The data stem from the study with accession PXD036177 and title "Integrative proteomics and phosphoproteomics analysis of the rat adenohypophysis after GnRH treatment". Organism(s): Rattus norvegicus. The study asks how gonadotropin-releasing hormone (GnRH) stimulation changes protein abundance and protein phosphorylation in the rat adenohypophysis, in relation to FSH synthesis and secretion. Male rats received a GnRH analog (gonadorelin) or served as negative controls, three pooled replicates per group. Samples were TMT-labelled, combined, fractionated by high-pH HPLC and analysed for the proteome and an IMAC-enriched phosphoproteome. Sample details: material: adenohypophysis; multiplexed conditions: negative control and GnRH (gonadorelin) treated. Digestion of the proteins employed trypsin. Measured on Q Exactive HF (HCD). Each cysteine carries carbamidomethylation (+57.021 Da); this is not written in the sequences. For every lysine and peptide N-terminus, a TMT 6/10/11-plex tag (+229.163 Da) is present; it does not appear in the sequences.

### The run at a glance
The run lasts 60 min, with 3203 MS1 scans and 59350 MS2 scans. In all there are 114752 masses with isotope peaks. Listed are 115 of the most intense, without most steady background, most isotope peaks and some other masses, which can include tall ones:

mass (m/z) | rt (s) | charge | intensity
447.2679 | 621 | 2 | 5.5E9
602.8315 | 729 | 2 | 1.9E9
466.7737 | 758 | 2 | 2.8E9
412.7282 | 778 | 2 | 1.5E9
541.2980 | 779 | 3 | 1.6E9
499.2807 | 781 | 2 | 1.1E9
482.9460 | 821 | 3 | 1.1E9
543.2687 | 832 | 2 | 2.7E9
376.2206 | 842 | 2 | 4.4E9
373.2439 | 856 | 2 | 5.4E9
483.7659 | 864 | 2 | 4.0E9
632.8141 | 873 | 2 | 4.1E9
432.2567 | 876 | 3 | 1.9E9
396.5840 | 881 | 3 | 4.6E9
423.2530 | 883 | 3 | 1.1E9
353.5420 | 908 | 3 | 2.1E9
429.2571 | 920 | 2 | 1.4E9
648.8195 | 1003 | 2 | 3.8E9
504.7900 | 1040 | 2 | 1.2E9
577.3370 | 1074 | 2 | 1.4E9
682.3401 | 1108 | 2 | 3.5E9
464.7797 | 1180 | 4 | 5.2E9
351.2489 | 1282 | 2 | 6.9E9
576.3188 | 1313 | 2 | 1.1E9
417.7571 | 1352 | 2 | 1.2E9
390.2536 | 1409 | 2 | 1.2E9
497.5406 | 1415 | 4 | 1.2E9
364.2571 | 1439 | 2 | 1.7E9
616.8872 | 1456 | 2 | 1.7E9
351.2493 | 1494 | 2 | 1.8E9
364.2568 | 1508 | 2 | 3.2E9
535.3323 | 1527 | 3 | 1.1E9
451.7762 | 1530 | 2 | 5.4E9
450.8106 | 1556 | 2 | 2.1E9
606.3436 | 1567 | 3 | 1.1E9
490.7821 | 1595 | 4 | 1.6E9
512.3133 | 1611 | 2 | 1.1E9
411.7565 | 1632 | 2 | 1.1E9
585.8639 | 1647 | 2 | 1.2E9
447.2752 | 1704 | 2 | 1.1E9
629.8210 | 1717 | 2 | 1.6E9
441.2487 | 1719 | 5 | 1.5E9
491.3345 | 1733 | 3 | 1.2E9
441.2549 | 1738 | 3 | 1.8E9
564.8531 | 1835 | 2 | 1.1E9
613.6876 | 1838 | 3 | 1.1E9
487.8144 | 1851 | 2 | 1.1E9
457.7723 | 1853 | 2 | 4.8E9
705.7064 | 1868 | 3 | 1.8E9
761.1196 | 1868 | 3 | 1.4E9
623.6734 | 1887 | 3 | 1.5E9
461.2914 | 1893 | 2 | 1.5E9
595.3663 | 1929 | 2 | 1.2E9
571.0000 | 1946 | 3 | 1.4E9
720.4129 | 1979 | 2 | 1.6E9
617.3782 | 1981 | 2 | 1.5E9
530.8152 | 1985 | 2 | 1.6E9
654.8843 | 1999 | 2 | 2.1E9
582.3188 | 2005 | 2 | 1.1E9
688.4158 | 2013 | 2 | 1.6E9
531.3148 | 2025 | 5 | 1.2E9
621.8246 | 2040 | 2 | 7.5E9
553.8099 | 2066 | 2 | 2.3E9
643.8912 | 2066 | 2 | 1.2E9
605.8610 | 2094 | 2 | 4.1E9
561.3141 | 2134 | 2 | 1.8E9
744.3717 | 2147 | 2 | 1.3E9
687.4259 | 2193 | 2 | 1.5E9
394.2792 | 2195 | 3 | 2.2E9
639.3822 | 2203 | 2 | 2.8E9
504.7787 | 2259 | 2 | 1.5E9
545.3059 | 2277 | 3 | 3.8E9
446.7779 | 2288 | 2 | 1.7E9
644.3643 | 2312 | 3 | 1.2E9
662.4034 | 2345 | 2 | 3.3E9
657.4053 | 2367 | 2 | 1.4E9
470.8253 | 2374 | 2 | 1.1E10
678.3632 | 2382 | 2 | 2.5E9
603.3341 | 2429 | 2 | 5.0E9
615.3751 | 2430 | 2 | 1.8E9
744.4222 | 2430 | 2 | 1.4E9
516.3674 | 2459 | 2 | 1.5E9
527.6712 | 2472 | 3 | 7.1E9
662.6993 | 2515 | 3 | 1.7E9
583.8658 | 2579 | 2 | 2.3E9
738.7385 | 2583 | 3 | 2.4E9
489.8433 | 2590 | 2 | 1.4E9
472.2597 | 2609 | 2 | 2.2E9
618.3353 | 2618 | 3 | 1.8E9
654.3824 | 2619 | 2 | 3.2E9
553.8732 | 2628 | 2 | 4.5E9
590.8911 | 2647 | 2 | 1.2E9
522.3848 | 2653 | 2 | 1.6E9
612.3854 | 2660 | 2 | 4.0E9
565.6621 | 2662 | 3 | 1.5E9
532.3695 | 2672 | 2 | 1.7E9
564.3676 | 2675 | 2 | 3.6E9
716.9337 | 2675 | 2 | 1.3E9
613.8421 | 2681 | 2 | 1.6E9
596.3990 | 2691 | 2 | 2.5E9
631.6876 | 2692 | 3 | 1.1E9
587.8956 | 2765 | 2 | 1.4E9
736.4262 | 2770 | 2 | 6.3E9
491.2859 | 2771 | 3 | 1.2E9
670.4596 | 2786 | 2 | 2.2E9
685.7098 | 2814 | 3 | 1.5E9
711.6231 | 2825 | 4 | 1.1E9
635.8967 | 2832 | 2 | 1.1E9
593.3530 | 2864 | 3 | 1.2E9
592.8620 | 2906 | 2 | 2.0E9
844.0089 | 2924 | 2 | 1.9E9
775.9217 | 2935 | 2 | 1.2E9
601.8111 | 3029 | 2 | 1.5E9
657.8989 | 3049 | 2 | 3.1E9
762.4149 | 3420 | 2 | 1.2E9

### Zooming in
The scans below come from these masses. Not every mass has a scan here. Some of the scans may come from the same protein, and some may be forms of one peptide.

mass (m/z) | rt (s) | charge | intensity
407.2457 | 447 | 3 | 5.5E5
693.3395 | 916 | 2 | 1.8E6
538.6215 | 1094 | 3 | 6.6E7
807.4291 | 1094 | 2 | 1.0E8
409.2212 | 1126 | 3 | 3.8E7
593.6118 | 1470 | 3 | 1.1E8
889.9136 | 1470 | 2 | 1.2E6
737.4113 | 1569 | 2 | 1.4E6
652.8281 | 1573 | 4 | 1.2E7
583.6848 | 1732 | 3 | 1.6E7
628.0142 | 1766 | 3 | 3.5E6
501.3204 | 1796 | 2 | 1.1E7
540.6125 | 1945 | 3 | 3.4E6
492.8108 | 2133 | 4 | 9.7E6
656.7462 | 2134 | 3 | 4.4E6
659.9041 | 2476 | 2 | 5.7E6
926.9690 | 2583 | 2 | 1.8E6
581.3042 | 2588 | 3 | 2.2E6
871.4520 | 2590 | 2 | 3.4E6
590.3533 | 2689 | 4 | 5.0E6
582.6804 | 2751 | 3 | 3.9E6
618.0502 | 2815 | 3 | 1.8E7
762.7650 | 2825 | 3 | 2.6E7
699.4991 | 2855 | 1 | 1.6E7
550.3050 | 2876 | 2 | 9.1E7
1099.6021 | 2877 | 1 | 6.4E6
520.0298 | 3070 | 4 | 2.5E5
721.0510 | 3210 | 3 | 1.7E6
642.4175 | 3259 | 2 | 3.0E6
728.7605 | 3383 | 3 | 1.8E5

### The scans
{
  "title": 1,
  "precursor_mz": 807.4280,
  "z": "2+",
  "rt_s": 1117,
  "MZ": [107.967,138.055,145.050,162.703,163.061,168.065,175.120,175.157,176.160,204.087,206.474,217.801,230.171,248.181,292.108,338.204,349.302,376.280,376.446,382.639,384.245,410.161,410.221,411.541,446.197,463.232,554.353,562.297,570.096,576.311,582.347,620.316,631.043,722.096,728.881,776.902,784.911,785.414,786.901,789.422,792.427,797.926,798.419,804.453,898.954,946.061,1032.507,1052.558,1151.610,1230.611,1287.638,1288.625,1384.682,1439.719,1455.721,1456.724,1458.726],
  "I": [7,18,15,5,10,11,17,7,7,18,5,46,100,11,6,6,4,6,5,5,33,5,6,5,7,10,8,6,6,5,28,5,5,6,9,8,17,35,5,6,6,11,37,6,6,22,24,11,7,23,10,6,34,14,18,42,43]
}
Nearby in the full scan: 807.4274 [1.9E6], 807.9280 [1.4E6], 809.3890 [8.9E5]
Peptide: PGPTPSATNVGSSGR
Probability correct: 0.90
From: Protein transport protein Sec61 subunit beta (Sec61b, F7F271)
Identified fragments: y1 at 175.120; whole tag at 230.171; b2 at 384.245; y5-NH3 at 446.197; y5 at 463.232; a4 at 554.353; y6 at 562.297; b4 at 582.347; parent-H2O(2+) at 798.419; y11 at 1032.507; b9 at 1052.558; y13 at 1230.611; y14 at 1287.638; b14 at 1439.719

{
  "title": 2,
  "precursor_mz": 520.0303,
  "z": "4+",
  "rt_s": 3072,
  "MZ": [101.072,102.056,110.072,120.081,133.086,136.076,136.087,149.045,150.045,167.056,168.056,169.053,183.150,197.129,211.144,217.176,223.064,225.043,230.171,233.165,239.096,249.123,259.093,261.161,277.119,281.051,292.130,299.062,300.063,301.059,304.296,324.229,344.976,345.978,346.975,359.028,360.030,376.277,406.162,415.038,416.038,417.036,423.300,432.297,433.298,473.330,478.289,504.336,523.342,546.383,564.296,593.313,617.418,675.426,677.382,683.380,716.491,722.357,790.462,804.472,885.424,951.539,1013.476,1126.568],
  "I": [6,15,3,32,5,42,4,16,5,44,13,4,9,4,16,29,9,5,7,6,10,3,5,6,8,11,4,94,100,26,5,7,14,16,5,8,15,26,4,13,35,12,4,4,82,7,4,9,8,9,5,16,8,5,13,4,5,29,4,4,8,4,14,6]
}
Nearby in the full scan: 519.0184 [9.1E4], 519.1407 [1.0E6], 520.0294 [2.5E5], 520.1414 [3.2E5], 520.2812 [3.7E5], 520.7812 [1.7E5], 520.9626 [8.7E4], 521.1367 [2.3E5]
Peptide: FTDEYQLFEELGK
Probability correct: 0.99
From: Calcium/calmodulin-dependent protein kinase type II subunit delta (Camk2d, P15791)
Identified fragments: imm. Q at 101.072; imm. E at 102.056; imm. F at 120.081; imm. Y at 136.076; whole tag at 230.171; y1 at 376.277; internal FEE at 406.162; y2 at 433.298; b2 at 478.289; y3 at 546.383; b3 at 593.313; y4 at 675.426; b4 at 722.357; y5 at 804.472; b5 at 885.424; y6 at 951.539; b6 at 1013.476; b7 at 1126.568

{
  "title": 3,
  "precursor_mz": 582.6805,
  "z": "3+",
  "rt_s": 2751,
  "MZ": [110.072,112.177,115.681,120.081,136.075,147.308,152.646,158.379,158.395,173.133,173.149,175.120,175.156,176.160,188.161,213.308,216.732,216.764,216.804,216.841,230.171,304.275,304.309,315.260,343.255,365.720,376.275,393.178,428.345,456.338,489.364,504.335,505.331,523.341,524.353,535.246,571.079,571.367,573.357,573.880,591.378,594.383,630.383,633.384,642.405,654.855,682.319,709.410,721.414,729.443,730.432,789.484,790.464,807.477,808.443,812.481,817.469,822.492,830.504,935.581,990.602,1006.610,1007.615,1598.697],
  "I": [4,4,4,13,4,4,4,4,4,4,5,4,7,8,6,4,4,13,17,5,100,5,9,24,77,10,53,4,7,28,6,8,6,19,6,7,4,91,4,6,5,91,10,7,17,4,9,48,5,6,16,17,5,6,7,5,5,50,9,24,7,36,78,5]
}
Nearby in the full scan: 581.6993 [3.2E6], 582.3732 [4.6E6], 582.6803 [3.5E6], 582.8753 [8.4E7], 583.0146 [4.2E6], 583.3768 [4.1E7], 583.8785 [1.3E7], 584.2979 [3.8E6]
Peptide: IWTVTVSPEQK
Probability correct: 0.99
From: (Lyso)-N-acylphosphatidylethanolamine lipase (Abhd4, A0A8I6ADA8)
Identified fragments: whole tag at 230.171; a1 at 315.260; b1 at 343.255; y4(2+) at 365.720; y1 at 376.275; y2 at 504.335; b3 at 630.383; y3 at 633.384; b4 at 729.443; y4 at 730.432; b5-H2O at 812.481; y5 at 817.469; b5 at 830.504

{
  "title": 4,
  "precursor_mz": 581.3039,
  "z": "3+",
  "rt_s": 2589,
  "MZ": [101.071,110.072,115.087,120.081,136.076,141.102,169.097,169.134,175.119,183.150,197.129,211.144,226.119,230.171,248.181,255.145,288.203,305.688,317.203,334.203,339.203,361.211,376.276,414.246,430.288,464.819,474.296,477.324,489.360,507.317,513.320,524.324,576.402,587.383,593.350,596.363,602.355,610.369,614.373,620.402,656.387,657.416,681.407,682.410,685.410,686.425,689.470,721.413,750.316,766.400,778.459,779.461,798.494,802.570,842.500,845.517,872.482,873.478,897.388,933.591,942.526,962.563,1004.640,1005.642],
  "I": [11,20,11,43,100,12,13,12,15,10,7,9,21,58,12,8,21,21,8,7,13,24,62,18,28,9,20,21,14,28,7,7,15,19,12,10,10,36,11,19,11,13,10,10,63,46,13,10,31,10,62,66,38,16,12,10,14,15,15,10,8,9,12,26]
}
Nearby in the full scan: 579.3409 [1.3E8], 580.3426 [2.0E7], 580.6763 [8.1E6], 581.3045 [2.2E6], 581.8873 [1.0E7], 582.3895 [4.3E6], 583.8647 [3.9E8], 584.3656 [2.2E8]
Peptide: EEM[+15.9949]DFPQLMK
Probability correct: 0.99
From: Eukaryotic translation initiation factor 3 subunit D (Eif3d, Q6AYK8)
Identified fragments: imm. Q at 101.071; imm. F at 120.081; whole tag at 230.171; y1 at 376.276; y2 at 507.317; y3 at 620.402; b4 at 750.316; y5 at 845.517; b5 at 897.388

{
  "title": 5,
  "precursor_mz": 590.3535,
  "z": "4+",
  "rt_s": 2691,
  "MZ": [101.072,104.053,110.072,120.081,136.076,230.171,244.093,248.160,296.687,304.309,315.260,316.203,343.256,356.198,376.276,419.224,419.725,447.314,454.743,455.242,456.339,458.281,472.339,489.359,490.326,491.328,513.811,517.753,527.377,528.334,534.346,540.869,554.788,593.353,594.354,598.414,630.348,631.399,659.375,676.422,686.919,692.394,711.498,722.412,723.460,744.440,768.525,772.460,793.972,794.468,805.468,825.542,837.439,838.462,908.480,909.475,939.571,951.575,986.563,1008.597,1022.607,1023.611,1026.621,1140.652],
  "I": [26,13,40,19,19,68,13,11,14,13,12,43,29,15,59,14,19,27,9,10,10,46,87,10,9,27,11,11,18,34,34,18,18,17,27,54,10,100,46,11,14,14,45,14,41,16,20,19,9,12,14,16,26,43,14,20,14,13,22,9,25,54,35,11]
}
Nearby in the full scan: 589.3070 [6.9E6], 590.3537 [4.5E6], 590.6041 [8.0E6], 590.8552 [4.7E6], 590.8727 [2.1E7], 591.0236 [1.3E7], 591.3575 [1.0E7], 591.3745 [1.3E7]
Peptide: LGQMIVDYEHPLKK
Probability correct: 0.99
From: Nck-associated protein 1 (Nckap1, P55161)
Identified fragments: imm. Q at 101.072; imm. M at 104.053; imm. H at 110.072; imm. Y at 136.076; whole tag at 230.171; a1 at 315.260; b1 at 343.256; y1 at 376.276; y7(3+) at 458.281; y4(2+) at 472.339; b3 at 528.334; y5(2+) at 540.869; b4 at 659.375; y7(2+) at 686.919; y8(2+) at 744.440; b5 at 772.460; y9(2+) at 793.972; y9(2+) iso1 at 794.468; b7 at 986.563

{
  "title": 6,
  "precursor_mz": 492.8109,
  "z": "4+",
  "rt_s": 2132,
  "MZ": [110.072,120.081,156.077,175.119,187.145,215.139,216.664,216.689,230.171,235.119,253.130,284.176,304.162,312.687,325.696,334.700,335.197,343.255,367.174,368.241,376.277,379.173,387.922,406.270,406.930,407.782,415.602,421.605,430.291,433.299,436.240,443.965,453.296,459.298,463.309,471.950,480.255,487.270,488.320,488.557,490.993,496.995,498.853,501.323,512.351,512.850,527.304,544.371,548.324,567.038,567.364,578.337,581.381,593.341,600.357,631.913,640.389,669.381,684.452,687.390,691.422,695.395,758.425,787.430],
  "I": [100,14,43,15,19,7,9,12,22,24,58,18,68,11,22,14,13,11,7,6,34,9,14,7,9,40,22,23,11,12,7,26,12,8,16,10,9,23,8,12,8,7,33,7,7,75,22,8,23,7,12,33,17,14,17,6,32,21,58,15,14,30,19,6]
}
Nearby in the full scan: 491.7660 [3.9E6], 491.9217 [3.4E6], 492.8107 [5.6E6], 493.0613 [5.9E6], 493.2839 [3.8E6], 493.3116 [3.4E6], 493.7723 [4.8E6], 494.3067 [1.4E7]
Peptide: INKPIHTIILNPH
Probability correct: 0.99
From: Calcium/calmodulin-dependent protein kinase type II subunit delta (Camk2d, P15791)
Identified fragments: imm. H at 110.072; y1 at 156.077; whole tag at 230.171; y2-H2O at 235.119; y2 at 253.130; b1 at 343.255; y3 at 367.174; b6(3+) at 387.922; b3(2+) at 407.782; b7(3+) at 421.605; b8(3+) at 459.298; y4 at 480.255; parent-NH3(4+) at 488.557; b9(3+) at 496.995; b5(2+) at 512.850; b6(2+) at 581.381; y5 at 593.341

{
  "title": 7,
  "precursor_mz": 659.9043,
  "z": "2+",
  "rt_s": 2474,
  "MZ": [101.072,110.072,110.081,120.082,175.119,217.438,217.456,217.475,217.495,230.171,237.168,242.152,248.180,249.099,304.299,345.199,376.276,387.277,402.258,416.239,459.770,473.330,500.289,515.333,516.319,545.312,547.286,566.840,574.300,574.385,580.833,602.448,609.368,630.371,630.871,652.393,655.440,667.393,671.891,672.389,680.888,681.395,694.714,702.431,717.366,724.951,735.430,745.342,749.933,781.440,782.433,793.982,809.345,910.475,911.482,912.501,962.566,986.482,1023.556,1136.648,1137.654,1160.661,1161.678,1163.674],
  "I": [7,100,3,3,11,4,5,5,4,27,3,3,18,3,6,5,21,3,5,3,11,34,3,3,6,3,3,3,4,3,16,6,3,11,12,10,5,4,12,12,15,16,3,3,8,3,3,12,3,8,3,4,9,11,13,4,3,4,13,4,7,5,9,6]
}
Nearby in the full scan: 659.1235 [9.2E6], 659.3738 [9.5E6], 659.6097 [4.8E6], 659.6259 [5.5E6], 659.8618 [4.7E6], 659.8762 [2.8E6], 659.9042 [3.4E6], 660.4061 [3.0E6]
Peptide: DTVGDLLK
Probability correct: 0.90
From: Ribonuclease L (2',5'-oligoisoadenylate synthetase-dependent) (Rnasel, A6ICV9)
Identified fragments: whole tag at 230.171; b1 at 345.199; y1 at 376.276; b3 at 545.312; y3 at 602.448; b5 at 717.366
Further peaks fit a co-eluting peptide: TKDDLEVTHLIEEHQLVR/4 at m/z 659.12, with y1 at 175.119; y4 at 515.333; y5 at 652.393; y6 at 781.440; y7 at 910.475; y9 at 1136.648; b6 at 1160.661

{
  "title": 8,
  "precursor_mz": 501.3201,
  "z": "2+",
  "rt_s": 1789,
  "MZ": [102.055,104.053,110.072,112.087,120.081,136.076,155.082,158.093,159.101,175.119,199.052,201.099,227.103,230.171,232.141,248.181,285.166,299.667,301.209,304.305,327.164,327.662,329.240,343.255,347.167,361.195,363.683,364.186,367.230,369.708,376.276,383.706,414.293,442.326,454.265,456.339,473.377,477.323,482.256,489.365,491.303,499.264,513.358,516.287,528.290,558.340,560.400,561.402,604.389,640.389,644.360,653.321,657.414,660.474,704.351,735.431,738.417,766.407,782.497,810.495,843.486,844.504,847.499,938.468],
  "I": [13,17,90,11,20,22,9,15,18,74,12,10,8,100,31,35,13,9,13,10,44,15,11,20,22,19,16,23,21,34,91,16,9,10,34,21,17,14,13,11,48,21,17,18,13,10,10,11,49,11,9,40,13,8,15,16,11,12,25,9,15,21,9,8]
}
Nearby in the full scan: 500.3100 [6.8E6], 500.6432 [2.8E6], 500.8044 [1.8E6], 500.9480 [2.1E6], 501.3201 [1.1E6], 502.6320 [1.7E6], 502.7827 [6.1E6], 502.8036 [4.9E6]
Peptide: AVASVLGR
Probability correct: 0.85
From: (Lyso)-N-acylphosphatidylethanolamine lipase (Abhd4, A0A8I6ADA8)
Identified fragments: imm. R-NH3 at 112.087; y1-NH3 at 158.093; y1 at 175.119; whole tag at 230.171; y2 at 232.141; b1 at 301.209; b4 at 558.340; b5 at 657.414

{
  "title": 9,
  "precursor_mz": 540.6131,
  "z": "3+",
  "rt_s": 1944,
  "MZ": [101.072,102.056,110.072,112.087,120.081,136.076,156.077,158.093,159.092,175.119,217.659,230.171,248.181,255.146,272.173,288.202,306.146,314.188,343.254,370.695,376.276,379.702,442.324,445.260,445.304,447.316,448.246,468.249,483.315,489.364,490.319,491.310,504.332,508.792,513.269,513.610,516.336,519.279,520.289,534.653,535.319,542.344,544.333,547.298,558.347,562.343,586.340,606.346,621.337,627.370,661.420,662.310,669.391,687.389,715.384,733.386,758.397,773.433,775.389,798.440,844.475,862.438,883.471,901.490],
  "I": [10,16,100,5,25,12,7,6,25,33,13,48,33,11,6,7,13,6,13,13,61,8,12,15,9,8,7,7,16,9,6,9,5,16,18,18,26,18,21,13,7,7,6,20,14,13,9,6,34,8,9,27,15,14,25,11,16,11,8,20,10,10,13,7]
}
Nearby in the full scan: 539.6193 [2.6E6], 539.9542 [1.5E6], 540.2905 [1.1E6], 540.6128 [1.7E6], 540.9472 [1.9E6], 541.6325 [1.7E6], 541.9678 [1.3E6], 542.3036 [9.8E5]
Peptide: M[+15.9949]AVWEHTFTPR
Probability correct: 0.98
From: Nck-associated protein 1 (Nckap1, P55161)
Identified fragments: imm. E at 102.056; imm. H at 110.072; imm. R-NH3 at 112.087; imm. F at 120.081; y1-NH3 at 158.093; imm. W at 159.092; y1 at 175.119; whole tag at 230.171; y2-NH3 at 255.146; y2 at 272.173; y6-H2O(2+) at 370.695; y6(2+) at 379.702; b2 at 448.246; b3-CH4SO at 483.315; parent-CH4SO(3+) at 519.279; y4 at 520.289; y5 at 621.337; b4-CH4SO at 669.391; b4-H2O at 715.384; b4 at 733.386; y6 at 758.397; b5-CH4SO at 798.440; b5 at 862.438

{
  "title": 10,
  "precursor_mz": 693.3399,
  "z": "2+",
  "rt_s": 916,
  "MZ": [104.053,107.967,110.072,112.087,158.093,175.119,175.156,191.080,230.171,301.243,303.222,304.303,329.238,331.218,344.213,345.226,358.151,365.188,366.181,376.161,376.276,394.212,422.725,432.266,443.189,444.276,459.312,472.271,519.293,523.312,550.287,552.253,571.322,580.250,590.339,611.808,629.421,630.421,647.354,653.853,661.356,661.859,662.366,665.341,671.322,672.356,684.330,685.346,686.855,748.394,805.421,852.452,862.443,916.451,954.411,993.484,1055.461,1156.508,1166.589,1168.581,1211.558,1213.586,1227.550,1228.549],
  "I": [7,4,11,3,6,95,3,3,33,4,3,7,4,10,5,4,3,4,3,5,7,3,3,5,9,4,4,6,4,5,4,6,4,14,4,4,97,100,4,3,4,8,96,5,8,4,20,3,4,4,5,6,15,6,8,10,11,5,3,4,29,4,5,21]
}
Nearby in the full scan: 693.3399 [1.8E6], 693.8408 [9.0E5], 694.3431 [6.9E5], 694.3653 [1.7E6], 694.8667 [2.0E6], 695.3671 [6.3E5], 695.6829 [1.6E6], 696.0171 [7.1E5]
Peptide: TTSAGTGGMW[+31.9898]R
Probability correct: 0.90
From: Protein transport protein Sec61 subunit beta (Sec61b, F7F271)
Identified fragments: imm. M at 104.053; imm. R-NH3 at 112.087; y1-NH3 at 158.093; y1 at 175.119; whole tag at 230.171; a1 at 303.222; b1 at 331.218; y2-NH3 at 376.161; b2 at 432.266; b3 at 519.293; b4 at 590.339; b5 at 647.354; parent-H2O(2+) at 684.330; b6 at 748.394; b7 at 805.421; b8 at 862.443; y9 at 954.411; b9 at 993.484; y10 at 1055.461; b10 at 1211.558

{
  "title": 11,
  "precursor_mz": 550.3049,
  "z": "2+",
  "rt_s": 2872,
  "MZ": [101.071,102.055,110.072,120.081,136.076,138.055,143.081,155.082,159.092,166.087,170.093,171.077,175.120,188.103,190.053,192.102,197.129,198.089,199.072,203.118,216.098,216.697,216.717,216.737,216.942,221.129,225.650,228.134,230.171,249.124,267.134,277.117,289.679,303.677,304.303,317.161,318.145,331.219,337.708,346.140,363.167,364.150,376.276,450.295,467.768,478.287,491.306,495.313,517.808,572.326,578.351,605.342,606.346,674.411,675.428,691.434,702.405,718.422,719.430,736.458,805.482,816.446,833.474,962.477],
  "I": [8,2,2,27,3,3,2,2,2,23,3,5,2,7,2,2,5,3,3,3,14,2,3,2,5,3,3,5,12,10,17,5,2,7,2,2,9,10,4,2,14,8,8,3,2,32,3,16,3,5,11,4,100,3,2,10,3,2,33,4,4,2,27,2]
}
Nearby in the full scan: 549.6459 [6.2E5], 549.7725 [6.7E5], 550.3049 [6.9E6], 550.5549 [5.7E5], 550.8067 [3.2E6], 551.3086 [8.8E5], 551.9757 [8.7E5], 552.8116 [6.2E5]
Peptide: TFQINTF
Probability correct: 0.99
From: Lysosome-associated membrane glycoprotein 2 (Lamp2, P17046)
Identified fragments: imm. Q at 101.071; imm. F at 120.081; y1 at 166.087; internal NT-CO at 188.103; internal NT-H2O at 198.089; internal NT at 216.098; internal IN at 228.134; whole tag at 230.171; y2-H2O at 249.124; y2 at 267.134; b1 at 331.219; y3-H2O at 363.167; y3-NH3 at 364.150; a2 at 450.295; b2 at 478.287; a3 at 578.351; b3 at 606.346; a4 at 691.434; b4-NH3 at 702.405; b4 at 719.430; a5 at 805.482; b5-NH3 at 816.446; b5 at 833.474

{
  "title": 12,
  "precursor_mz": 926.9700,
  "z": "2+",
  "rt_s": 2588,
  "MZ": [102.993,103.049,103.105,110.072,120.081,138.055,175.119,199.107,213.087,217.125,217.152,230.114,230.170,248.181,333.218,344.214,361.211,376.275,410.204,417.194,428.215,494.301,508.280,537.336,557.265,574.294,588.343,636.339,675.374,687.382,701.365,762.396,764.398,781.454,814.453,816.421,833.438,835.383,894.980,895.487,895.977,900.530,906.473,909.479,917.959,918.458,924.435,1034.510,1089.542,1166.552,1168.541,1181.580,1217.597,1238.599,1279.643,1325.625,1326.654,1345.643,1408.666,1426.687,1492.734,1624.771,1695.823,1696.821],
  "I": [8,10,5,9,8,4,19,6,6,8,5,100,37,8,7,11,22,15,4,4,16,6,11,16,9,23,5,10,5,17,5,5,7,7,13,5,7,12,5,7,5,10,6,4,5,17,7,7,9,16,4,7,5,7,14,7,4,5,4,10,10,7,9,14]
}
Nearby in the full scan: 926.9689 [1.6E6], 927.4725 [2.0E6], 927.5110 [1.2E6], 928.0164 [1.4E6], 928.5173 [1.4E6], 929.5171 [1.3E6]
Peptide: MFQQCLELPSQSR
Probability correct: 0.99
From: Nck-associated protein 1 (Nckap1, P55161)
Identified fragments: imm. F at 120.081; y1 at 175.119; whole tag at 230.170; a1 at 333.218; b1 at 361.211; b2 at 508.280; y5-NH3 at 557.265; y5 at 574.294; b3 at 636.339; y6 at 687.382; b4 at 764.398; y7 at 816.421; parent-H2O(2+) at 917.959; parent-NH3(2+) at 918.458; b5 at 924.435; y9 at 1089.542; b7 at 1166.552; y10 at 1217.597; b8 at 1279.643; y11 at 1345.643; y12 at 1492.734

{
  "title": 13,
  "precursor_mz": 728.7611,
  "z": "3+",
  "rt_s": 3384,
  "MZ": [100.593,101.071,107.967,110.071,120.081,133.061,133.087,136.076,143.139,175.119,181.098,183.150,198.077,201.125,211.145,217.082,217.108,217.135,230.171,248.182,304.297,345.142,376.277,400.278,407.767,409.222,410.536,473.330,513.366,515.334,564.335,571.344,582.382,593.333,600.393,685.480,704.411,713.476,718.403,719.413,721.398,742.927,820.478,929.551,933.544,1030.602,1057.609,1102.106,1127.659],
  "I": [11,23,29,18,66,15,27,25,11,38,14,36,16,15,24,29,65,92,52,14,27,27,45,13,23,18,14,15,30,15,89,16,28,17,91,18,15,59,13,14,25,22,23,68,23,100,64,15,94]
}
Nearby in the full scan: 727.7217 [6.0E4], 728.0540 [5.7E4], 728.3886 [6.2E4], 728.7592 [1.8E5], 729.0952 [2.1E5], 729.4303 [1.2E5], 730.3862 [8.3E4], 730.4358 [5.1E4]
Peptide: GILSITDQPPLVQAIFSR
Probability correct: 0.99
From: Ankyrin repeat domain 52 (Ankrd52, D4ACT4)
Identified fragments: imm. Q at 101.071; imm. F at 120.081; y1 at 175.119; internal PL-CO at 183.150; internal LS at 201.125; internal PL at 211.145; internal TD at 217.082; whole tag at 230.171; internal TDQ at 345.142; b2 at 400.278; y3 at 409.222; b3 at 513.366; y10(2+) at 564.335; b4-H2O at 582.382; y5 at 593.333; b4 at 600.393; a5 at 685.480; b5 at 713.476; y6 at 721.398; y7 at 820.478; b7 at 929.551; y8 at 933.544; y9 at 1030.602; b8 at 1057.609; y10 at 1127.659

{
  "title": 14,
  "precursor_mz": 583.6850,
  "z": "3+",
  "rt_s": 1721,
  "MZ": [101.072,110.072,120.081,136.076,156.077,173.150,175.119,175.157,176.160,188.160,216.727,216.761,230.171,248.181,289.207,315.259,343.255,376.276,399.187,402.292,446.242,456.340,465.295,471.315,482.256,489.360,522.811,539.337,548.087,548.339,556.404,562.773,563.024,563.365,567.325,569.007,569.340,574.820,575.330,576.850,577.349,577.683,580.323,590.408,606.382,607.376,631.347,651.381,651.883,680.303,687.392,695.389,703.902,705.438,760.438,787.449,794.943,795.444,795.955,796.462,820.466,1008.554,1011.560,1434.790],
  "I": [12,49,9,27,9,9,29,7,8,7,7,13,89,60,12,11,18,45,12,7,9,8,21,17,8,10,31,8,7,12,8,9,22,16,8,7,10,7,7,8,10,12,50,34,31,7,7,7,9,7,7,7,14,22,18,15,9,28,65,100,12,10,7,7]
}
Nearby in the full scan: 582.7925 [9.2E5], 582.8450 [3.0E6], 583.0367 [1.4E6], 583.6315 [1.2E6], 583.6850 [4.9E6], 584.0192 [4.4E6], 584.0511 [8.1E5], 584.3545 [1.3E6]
Peptide: LNKDN[+0.9840]DTLK
Probability correct: 0.99
From: Golgi reassembly-stacking protein 2 (Gorasp2, Q9R064)
Identified fragments: whole tag at 230.171; a1 at 315.259; b1 at 343.255; y1 at 376.276; b4(2+) at 465.295; y2 at 489.360; b5(2+) at 522.811; parent-H2O(3+) at 577.683; b6(2+) at 580.323; y3 at 590.408; b8(2+) at 687.392; y8-NH3(2+) at 695.389; y8(2+) at 703.902; y4 at 705.438; y5 at 820.466

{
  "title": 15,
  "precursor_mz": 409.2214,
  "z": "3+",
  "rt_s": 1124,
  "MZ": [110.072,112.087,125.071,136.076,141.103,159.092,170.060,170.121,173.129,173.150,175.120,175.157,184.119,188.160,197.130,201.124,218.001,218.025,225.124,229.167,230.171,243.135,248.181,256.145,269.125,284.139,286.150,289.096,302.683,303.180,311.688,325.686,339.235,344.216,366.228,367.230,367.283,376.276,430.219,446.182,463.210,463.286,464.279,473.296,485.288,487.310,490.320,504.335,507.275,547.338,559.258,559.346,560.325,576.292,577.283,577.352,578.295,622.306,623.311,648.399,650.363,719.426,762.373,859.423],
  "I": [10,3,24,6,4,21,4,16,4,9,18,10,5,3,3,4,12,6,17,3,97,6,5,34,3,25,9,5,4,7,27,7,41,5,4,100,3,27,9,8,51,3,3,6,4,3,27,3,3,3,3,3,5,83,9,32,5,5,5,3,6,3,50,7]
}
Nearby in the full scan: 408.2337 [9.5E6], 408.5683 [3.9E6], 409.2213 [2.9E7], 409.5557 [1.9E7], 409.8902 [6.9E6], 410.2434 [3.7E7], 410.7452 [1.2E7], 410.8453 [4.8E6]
Peptide: HPWICQR
Probability correct: 0.99
From: Calcium/calmodulin-dependent protein kinase type II subunit delta (Camk2d, P15791)
Identified fragments: imm. H at 110.072; imm. R-NH3 at 112.087; imm. W at 159.092; y1 at 175.120; b1(2+) at 184.119; whole tag at 230.171; internal PW-CO at 256.145; internal PW at 284.139; y2-NH3 at 286.150; internal CQ at 289.096; y2 at 303.180; b3(2+) at 325.686; a1 at 339.235; b1 at 367.230; y6(2+) at 430.219; y3-NH3 at 446.182; y3 at 463.210; b2 at 464.279; y4-NH3 at 559.258; y4 at 576.292; b3 at 650.363; y5 at 762.373; y6 at 859.423

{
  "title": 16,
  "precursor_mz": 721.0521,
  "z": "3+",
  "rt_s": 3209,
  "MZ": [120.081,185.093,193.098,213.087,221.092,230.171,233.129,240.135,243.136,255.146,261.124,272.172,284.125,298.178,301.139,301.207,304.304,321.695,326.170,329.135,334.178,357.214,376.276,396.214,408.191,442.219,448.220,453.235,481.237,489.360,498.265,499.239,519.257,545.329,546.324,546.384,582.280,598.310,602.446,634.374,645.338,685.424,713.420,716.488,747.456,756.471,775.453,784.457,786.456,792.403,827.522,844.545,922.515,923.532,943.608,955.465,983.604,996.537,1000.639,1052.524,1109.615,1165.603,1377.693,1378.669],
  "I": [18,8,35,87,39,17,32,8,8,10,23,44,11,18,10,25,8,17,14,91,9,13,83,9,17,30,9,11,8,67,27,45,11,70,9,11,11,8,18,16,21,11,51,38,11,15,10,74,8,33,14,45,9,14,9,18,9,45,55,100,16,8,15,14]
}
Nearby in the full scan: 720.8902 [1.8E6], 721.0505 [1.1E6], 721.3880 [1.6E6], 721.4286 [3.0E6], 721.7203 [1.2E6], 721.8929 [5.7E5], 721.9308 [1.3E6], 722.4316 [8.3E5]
Peptide: APFPAAPDIPYFFPEPR
Probability correct: 0.99
From: Adhesion G-protein coupled receptor G1 (Adgrg1, Q8K3V3)
Identified fragments: imm. F at 120.081; whole tag at 230.171; internal PAA at 240.135; y2-NH3 at 255.146; y2 at 272.172; internal APD at 284.125; b1 at 301.207; internal PDI at 326.170; internal PYF at 408.191; y4-NH3 at 481.237; y4 at 498.265; b3 at 545.329; y5 at 645.338; a5 at 685.424; b5 at 713.420; b6 at 784.457; y6 at 792.403; y7 at 955.465; b8 at 996.537; y8 at 1052.524; b9 at 1109.615; y9 at 1165.603; y11 at 1377.693

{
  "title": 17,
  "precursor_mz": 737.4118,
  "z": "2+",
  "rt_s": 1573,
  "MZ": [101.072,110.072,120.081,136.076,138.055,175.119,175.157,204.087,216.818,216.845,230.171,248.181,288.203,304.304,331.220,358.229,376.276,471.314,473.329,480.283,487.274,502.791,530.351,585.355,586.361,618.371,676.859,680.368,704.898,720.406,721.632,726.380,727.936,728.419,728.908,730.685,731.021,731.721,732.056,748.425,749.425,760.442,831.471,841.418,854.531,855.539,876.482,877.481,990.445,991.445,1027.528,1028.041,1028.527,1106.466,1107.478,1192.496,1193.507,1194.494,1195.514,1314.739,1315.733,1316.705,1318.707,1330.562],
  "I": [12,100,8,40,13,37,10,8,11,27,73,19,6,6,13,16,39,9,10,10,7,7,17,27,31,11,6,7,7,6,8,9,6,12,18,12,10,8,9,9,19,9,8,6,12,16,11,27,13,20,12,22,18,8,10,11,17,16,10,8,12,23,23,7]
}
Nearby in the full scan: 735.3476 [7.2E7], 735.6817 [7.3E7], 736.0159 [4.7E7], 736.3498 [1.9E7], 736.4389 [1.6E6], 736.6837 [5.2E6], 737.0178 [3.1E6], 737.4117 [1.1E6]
Peptide: TQGQYSGFK
Probability correct: 0.55
Lower-ranked matches: QIAALQRECR (0.10)
The fragments do not clearly separate these candidates.
From: P2X purinoceptor 7 (P2rx7, Q64663), if the peptide is right
Identified fragments (top candidate): imm. Q at 101.072; imm. F at 120.081; imm. Y at 136.076; whole tag at 230.171; b1 at 331.220; y1 at 376.276; parent-NH3(2+) at 728.908

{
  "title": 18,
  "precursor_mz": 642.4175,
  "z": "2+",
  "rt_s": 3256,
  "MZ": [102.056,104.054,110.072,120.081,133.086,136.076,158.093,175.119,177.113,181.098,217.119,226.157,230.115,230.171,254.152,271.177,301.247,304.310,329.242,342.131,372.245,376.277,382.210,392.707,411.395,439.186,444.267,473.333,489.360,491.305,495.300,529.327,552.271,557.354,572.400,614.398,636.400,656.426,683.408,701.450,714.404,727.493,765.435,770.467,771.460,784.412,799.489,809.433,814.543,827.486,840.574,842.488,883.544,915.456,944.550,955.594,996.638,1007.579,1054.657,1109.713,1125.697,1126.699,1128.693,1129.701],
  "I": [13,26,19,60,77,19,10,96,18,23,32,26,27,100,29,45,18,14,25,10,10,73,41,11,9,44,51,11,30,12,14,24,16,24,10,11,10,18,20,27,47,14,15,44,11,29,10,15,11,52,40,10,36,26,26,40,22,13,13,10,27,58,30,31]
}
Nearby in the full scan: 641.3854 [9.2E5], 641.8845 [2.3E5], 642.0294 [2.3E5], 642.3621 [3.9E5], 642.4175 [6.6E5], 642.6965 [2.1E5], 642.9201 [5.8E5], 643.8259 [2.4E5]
Peptide: VDIVNLLLR
Probability correct: 0.99
From: Ribonuclease L (2',5'-oligoisoadenylate synthetase-dependent) (Rnasel, A6ICV9)
Identified fragments: y1-NH3 at 158.093; y1 at 175.119; whole tag at 230.171; y2-NH3 at 271.177; a1 at 301.247; b1 at 329.242; b2 at 444.267; b3 at 557.354; b4 at 656.426; y6 at 727.493; b5 at 770.467; y7 at 840.574; b6 at 883.544; y8 at 955.594; b7 at 996.638; b8 at 1109.713

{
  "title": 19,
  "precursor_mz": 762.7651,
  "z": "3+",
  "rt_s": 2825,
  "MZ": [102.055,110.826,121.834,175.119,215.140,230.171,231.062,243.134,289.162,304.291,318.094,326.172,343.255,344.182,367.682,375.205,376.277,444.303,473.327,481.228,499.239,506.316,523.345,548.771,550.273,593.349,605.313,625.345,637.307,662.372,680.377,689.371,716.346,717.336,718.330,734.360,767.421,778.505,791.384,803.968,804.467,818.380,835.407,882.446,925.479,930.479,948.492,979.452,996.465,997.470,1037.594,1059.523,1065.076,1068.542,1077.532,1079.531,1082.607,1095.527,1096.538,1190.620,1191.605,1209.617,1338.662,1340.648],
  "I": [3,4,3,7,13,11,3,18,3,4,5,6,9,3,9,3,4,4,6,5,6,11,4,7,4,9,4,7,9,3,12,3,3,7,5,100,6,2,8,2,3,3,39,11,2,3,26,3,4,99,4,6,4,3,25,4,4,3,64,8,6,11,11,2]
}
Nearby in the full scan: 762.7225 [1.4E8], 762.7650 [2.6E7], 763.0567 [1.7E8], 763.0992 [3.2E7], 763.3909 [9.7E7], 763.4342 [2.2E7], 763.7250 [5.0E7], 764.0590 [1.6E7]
Peptide: TSFDKPDQMAALFK
Probability correct: 0.90
From: Nck-associated protein 1 (Nckap1, P55161)
Identified fragments: whole tag at 230.171; y1 at 376.277; y2-NH3 at 506.316; y2 at 523.345; b7(2+) at 625.345; b8-H2O(2+) at 680.377; b8(2+) at 689.371; y5 at 778.505; y10(2+) at 803.968; y10(2+) iso1 at 804.467; b5 at 1037.594

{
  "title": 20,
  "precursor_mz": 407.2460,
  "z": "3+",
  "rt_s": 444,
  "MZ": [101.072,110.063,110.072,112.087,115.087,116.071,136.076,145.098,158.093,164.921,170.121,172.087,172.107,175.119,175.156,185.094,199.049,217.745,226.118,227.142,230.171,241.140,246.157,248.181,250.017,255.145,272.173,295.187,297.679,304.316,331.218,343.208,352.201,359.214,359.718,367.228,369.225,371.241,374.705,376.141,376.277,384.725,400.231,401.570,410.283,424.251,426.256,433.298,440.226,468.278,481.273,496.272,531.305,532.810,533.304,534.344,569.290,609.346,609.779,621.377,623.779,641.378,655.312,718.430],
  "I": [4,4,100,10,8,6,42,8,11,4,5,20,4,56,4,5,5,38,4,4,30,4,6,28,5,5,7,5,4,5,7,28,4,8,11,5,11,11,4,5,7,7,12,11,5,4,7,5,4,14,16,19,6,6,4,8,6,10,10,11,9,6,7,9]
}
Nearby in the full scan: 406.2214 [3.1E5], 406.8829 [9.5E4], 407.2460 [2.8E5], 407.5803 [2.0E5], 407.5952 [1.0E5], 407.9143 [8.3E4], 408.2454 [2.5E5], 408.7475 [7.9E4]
Peptide: NHLTRPPR
Probability correct: 0.55
From: Basigin (Bsg, P26453), if the peptide is right
Identified fragments: imm. H at 110.072; imm. R-NH3 at 112.087; y1-NH3 at 158.093; y1 at 175.119; whole tag at 230.171; b2(2+) at 241.140; y2-NH3 at 255.145; y2 at 272.173; b3(2+) at 297.679; y3-NH3 at 352.201; y3 at 369.225; internal LTR at 371.241; parent-NH3(3+) at 401.570; b5(2+) at 426.256; b2 at 481.273; y5-NH3 at 609.346

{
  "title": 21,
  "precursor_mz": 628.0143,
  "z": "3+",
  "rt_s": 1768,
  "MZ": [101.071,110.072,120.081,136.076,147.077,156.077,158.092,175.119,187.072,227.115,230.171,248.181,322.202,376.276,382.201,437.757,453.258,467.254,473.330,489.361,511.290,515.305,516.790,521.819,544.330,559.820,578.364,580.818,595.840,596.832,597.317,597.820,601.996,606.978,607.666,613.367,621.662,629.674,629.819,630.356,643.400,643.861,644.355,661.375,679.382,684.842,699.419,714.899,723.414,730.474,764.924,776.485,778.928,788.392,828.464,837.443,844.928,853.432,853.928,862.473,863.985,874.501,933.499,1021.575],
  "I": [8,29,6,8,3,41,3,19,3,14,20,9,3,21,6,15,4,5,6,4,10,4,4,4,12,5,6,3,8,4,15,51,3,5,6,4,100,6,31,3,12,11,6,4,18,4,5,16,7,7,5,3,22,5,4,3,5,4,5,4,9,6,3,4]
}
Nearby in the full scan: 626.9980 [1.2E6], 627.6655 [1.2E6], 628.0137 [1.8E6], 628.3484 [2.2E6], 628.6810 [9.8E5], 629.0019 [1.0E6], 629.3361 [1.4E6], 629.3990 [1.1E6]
Peptide: GDKDFPPAAAQVAH
Probability correct: 0.99
From: Death-associated protein 1 (Dap, Q9QX67)
Identified fragments: imm. Q at 101.071; imm. H at 110.072; imm. F at 120.081; y1 at 156.077; y2 at 227.115; whole tag at 230.171; b4(2+) at 437.757; b5(2+) at 511.290; b6(2+) at 559.820; b8(2+) at 643.861; b9(2+) at 679.382; b10(2+) at 714.899; b11(2+) at 778.928; b12(2+) at 828.464; b13(2+) at 863.985; b4 at 874.501; b5 at 1021.575

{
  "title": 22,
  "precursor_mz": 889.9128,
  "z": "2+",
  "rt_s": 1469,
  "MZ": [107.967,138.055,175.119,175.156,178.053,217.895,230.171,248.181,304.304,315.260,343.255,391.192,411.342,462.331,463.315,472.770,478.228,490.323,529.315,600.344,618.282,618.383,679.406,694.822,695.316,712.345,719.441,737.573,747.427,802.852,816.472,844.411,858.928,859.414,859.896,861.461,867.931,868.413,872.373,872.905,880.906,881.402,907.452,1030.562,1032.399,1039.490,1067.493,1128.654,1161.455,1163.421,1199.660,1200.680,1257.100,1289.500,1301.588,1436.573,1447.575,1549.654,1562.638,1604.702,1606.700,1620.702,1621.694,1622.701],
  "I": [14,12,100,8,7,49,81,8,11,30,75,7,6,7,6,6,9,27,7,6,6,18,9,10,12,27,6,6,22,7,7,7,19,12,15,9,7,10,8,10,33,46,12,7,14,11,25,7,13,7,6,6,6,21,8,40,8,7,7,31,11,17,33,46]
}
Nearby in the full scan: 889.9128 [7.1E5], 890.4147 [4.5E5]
Peptide: LFQECCPHSTDR
Probability correct: 0.99
From: Heterogeneous nuclear ribonucleoprotein K (Hnrnpk, P61980)
Identified fragments: y1 at 175.119; whole tag at 230.171; a1 at 315.260; b1 at 343.255; y3 at 391.192; a2 at 462.331; y4 at 478.228; b2 at 490.323; b3 at 618.383; b9(2+) at 694.822; y6-NH3 at 695.316; y6 at 712.345; b4 at 747.427; b11(2+) at 802.852; y7 at 872.373; parent-H2O(2+) at 880.906; parent-NH3(2+) at 881.402; b5 at 907.452; y8 at 1032.399; a6 at 1039.490; b6 at 1067.493; y9 at 1161.455; y10 at 1289.500; b8 at 1301.588; y11 at 1436.573; b11 at 1604.702

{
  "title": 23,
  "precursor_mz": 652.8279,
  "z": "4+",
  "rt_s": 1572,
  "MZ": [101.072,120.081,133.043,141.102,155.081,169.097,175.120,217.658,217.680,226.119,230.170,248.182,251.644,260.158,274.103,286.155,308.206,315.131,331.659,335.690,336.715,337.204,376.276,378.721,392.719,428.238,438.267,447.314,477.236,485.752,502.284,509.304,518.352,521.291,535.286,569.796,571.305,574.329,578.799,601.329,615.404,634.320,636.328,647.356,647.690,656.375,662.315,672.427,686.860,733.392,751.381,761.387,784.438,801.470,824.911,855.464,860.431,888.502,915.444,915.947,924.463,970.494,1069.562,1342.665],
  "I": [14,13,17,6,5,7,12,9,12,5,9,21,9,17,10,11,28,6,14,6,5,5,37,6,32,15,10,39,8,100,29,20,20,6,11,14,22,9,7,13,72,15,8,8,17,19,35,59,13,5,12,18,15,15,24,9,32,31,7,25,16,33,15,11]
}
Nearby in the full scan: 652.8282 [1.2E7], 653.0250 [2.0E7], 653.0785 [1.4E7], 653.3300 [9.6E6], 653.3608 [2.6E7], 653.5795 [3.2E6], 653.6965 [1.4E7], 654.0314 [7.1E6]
Peptide: not identified

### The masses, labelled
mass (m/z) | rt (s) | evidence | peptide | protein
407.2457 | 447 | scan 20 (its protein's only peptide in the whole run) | NHLTRPPR (uncertain) | Bsg, if the peptide is right (rests on one peptide)
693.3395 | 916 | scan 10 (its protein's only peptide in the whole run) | TTSAGTGGMW[+31.9898]R | Sec61b (rests on one peptide)
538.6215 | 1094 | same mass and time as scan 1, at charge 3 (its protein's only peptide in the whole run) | PGPTPSATNVGSSGR | Sec61b (rests on one peptide)
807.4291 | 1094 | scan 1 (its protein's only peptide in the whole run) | PGPTPSATNVGSSGR | Sec61b (rests on one peptide)
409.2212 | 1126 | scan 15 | HPWICQR | Camk2d
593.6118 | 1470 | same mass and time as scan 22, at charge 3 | LFQECCPHSTDR | Hnrnpk
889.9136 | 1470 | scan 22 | LFQECCPHSTDR | Hnrnpk
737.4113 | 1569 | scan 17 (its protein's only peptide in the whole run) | TQGQYSGFK (uncertain) | P2rx7, if the peptide is right (rests on one peptide)
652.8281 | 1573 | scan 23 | unknown | -
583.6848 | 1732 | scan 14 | LNKDN[+0.9840]DTLK | Gorasp2
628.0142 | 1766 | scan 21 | GDKDFPPAAAQVAH | Dap
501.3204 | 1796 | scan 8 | AVASVLGR | Abhd4
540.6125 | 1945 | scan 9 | M[+15.9949]AVWEHTFTPR | Nckap1
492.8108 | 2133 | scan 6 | INKPIHTIILNPH | Camk2d
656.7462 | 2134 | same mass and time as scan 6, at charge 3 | INKPIHTIILNPH | Camk2d
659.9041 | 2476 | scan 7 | DTVGDLLK | Rnasel
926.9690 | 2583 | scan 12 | MFQQCLELPSQSR | Nckap1
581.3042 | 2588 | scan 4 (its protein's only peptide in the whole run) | EEM[+15.9949]DFPQLMK | Eif3d (rests on one peptide)
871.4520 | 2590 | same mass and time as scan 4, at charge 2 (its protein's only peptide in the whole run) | EEM[+15.9949]DFPQLMK | Eif3d (rests on one peptide)
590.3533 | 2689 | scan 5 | LGQMIVDYEHPLKK | Nckap1
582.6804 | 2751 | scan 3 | IWTVTVSPEQK | Abhd4
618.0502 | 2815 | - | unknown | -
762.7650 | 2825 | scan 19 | TSFDKPDQMAALFK | Nckap1
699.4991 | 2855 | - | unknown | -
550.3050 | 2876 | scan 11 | TFQINTF | Lamp2
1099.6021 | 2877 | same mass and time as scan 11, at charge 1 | TFQINTF | Lamp2
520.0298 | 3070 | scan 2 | FTDEYQLFEELGK | Camk2d
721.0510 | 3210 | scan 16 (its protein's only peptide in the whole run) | APFPAAPDIPYFFPEPR | Adgrg1 (rests on one peptide)
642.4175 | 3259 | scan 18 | VDIVNLLLR | Rnasel
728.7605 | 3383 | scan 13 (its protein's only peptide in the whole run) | GILSITDQPPLVQAIFSR | Ankrd52 (rests on one peptide)

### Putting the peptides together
- Scans 1 and 10: 2 peptides of Protein transport protein Sec61 subunit beta (Sec61b, F7F271). These scans cover residues 2-16 and 47-57 of its 96 residues.
- Scans 2, 6 and 15: 3 peptides of Calcium/calmodulin-dependent protein kinase type II subunit delta (Camk2d, P15791). These scans cover residues 10-22, 269-275 and 440-452 of its 533 residues.
- Scans 3 and 8: 2 peptides of (Lyso)-N-acylphosphatidylethanolamine lipase (Abhd4, A0A8I6ADA8). These scans cover residues 92-102 and 229-236 of its 378 residues.
- Scans 5, 9, 12 and 19: 4 peptides of Nck-associated protein 1 (Nckap1, P55161). These scans cover residues 178-191, 552-564, 695-705 and 882-895 of its 1128 residues.
- Scans 7 and 18: 2 peptides of Ribonuclease L (2',5'-oligoisoadenylate synthetase-dependent) (Rnasel, A6ICV9). These scans cover residues 72-80 and 659-666 of its 738 residues.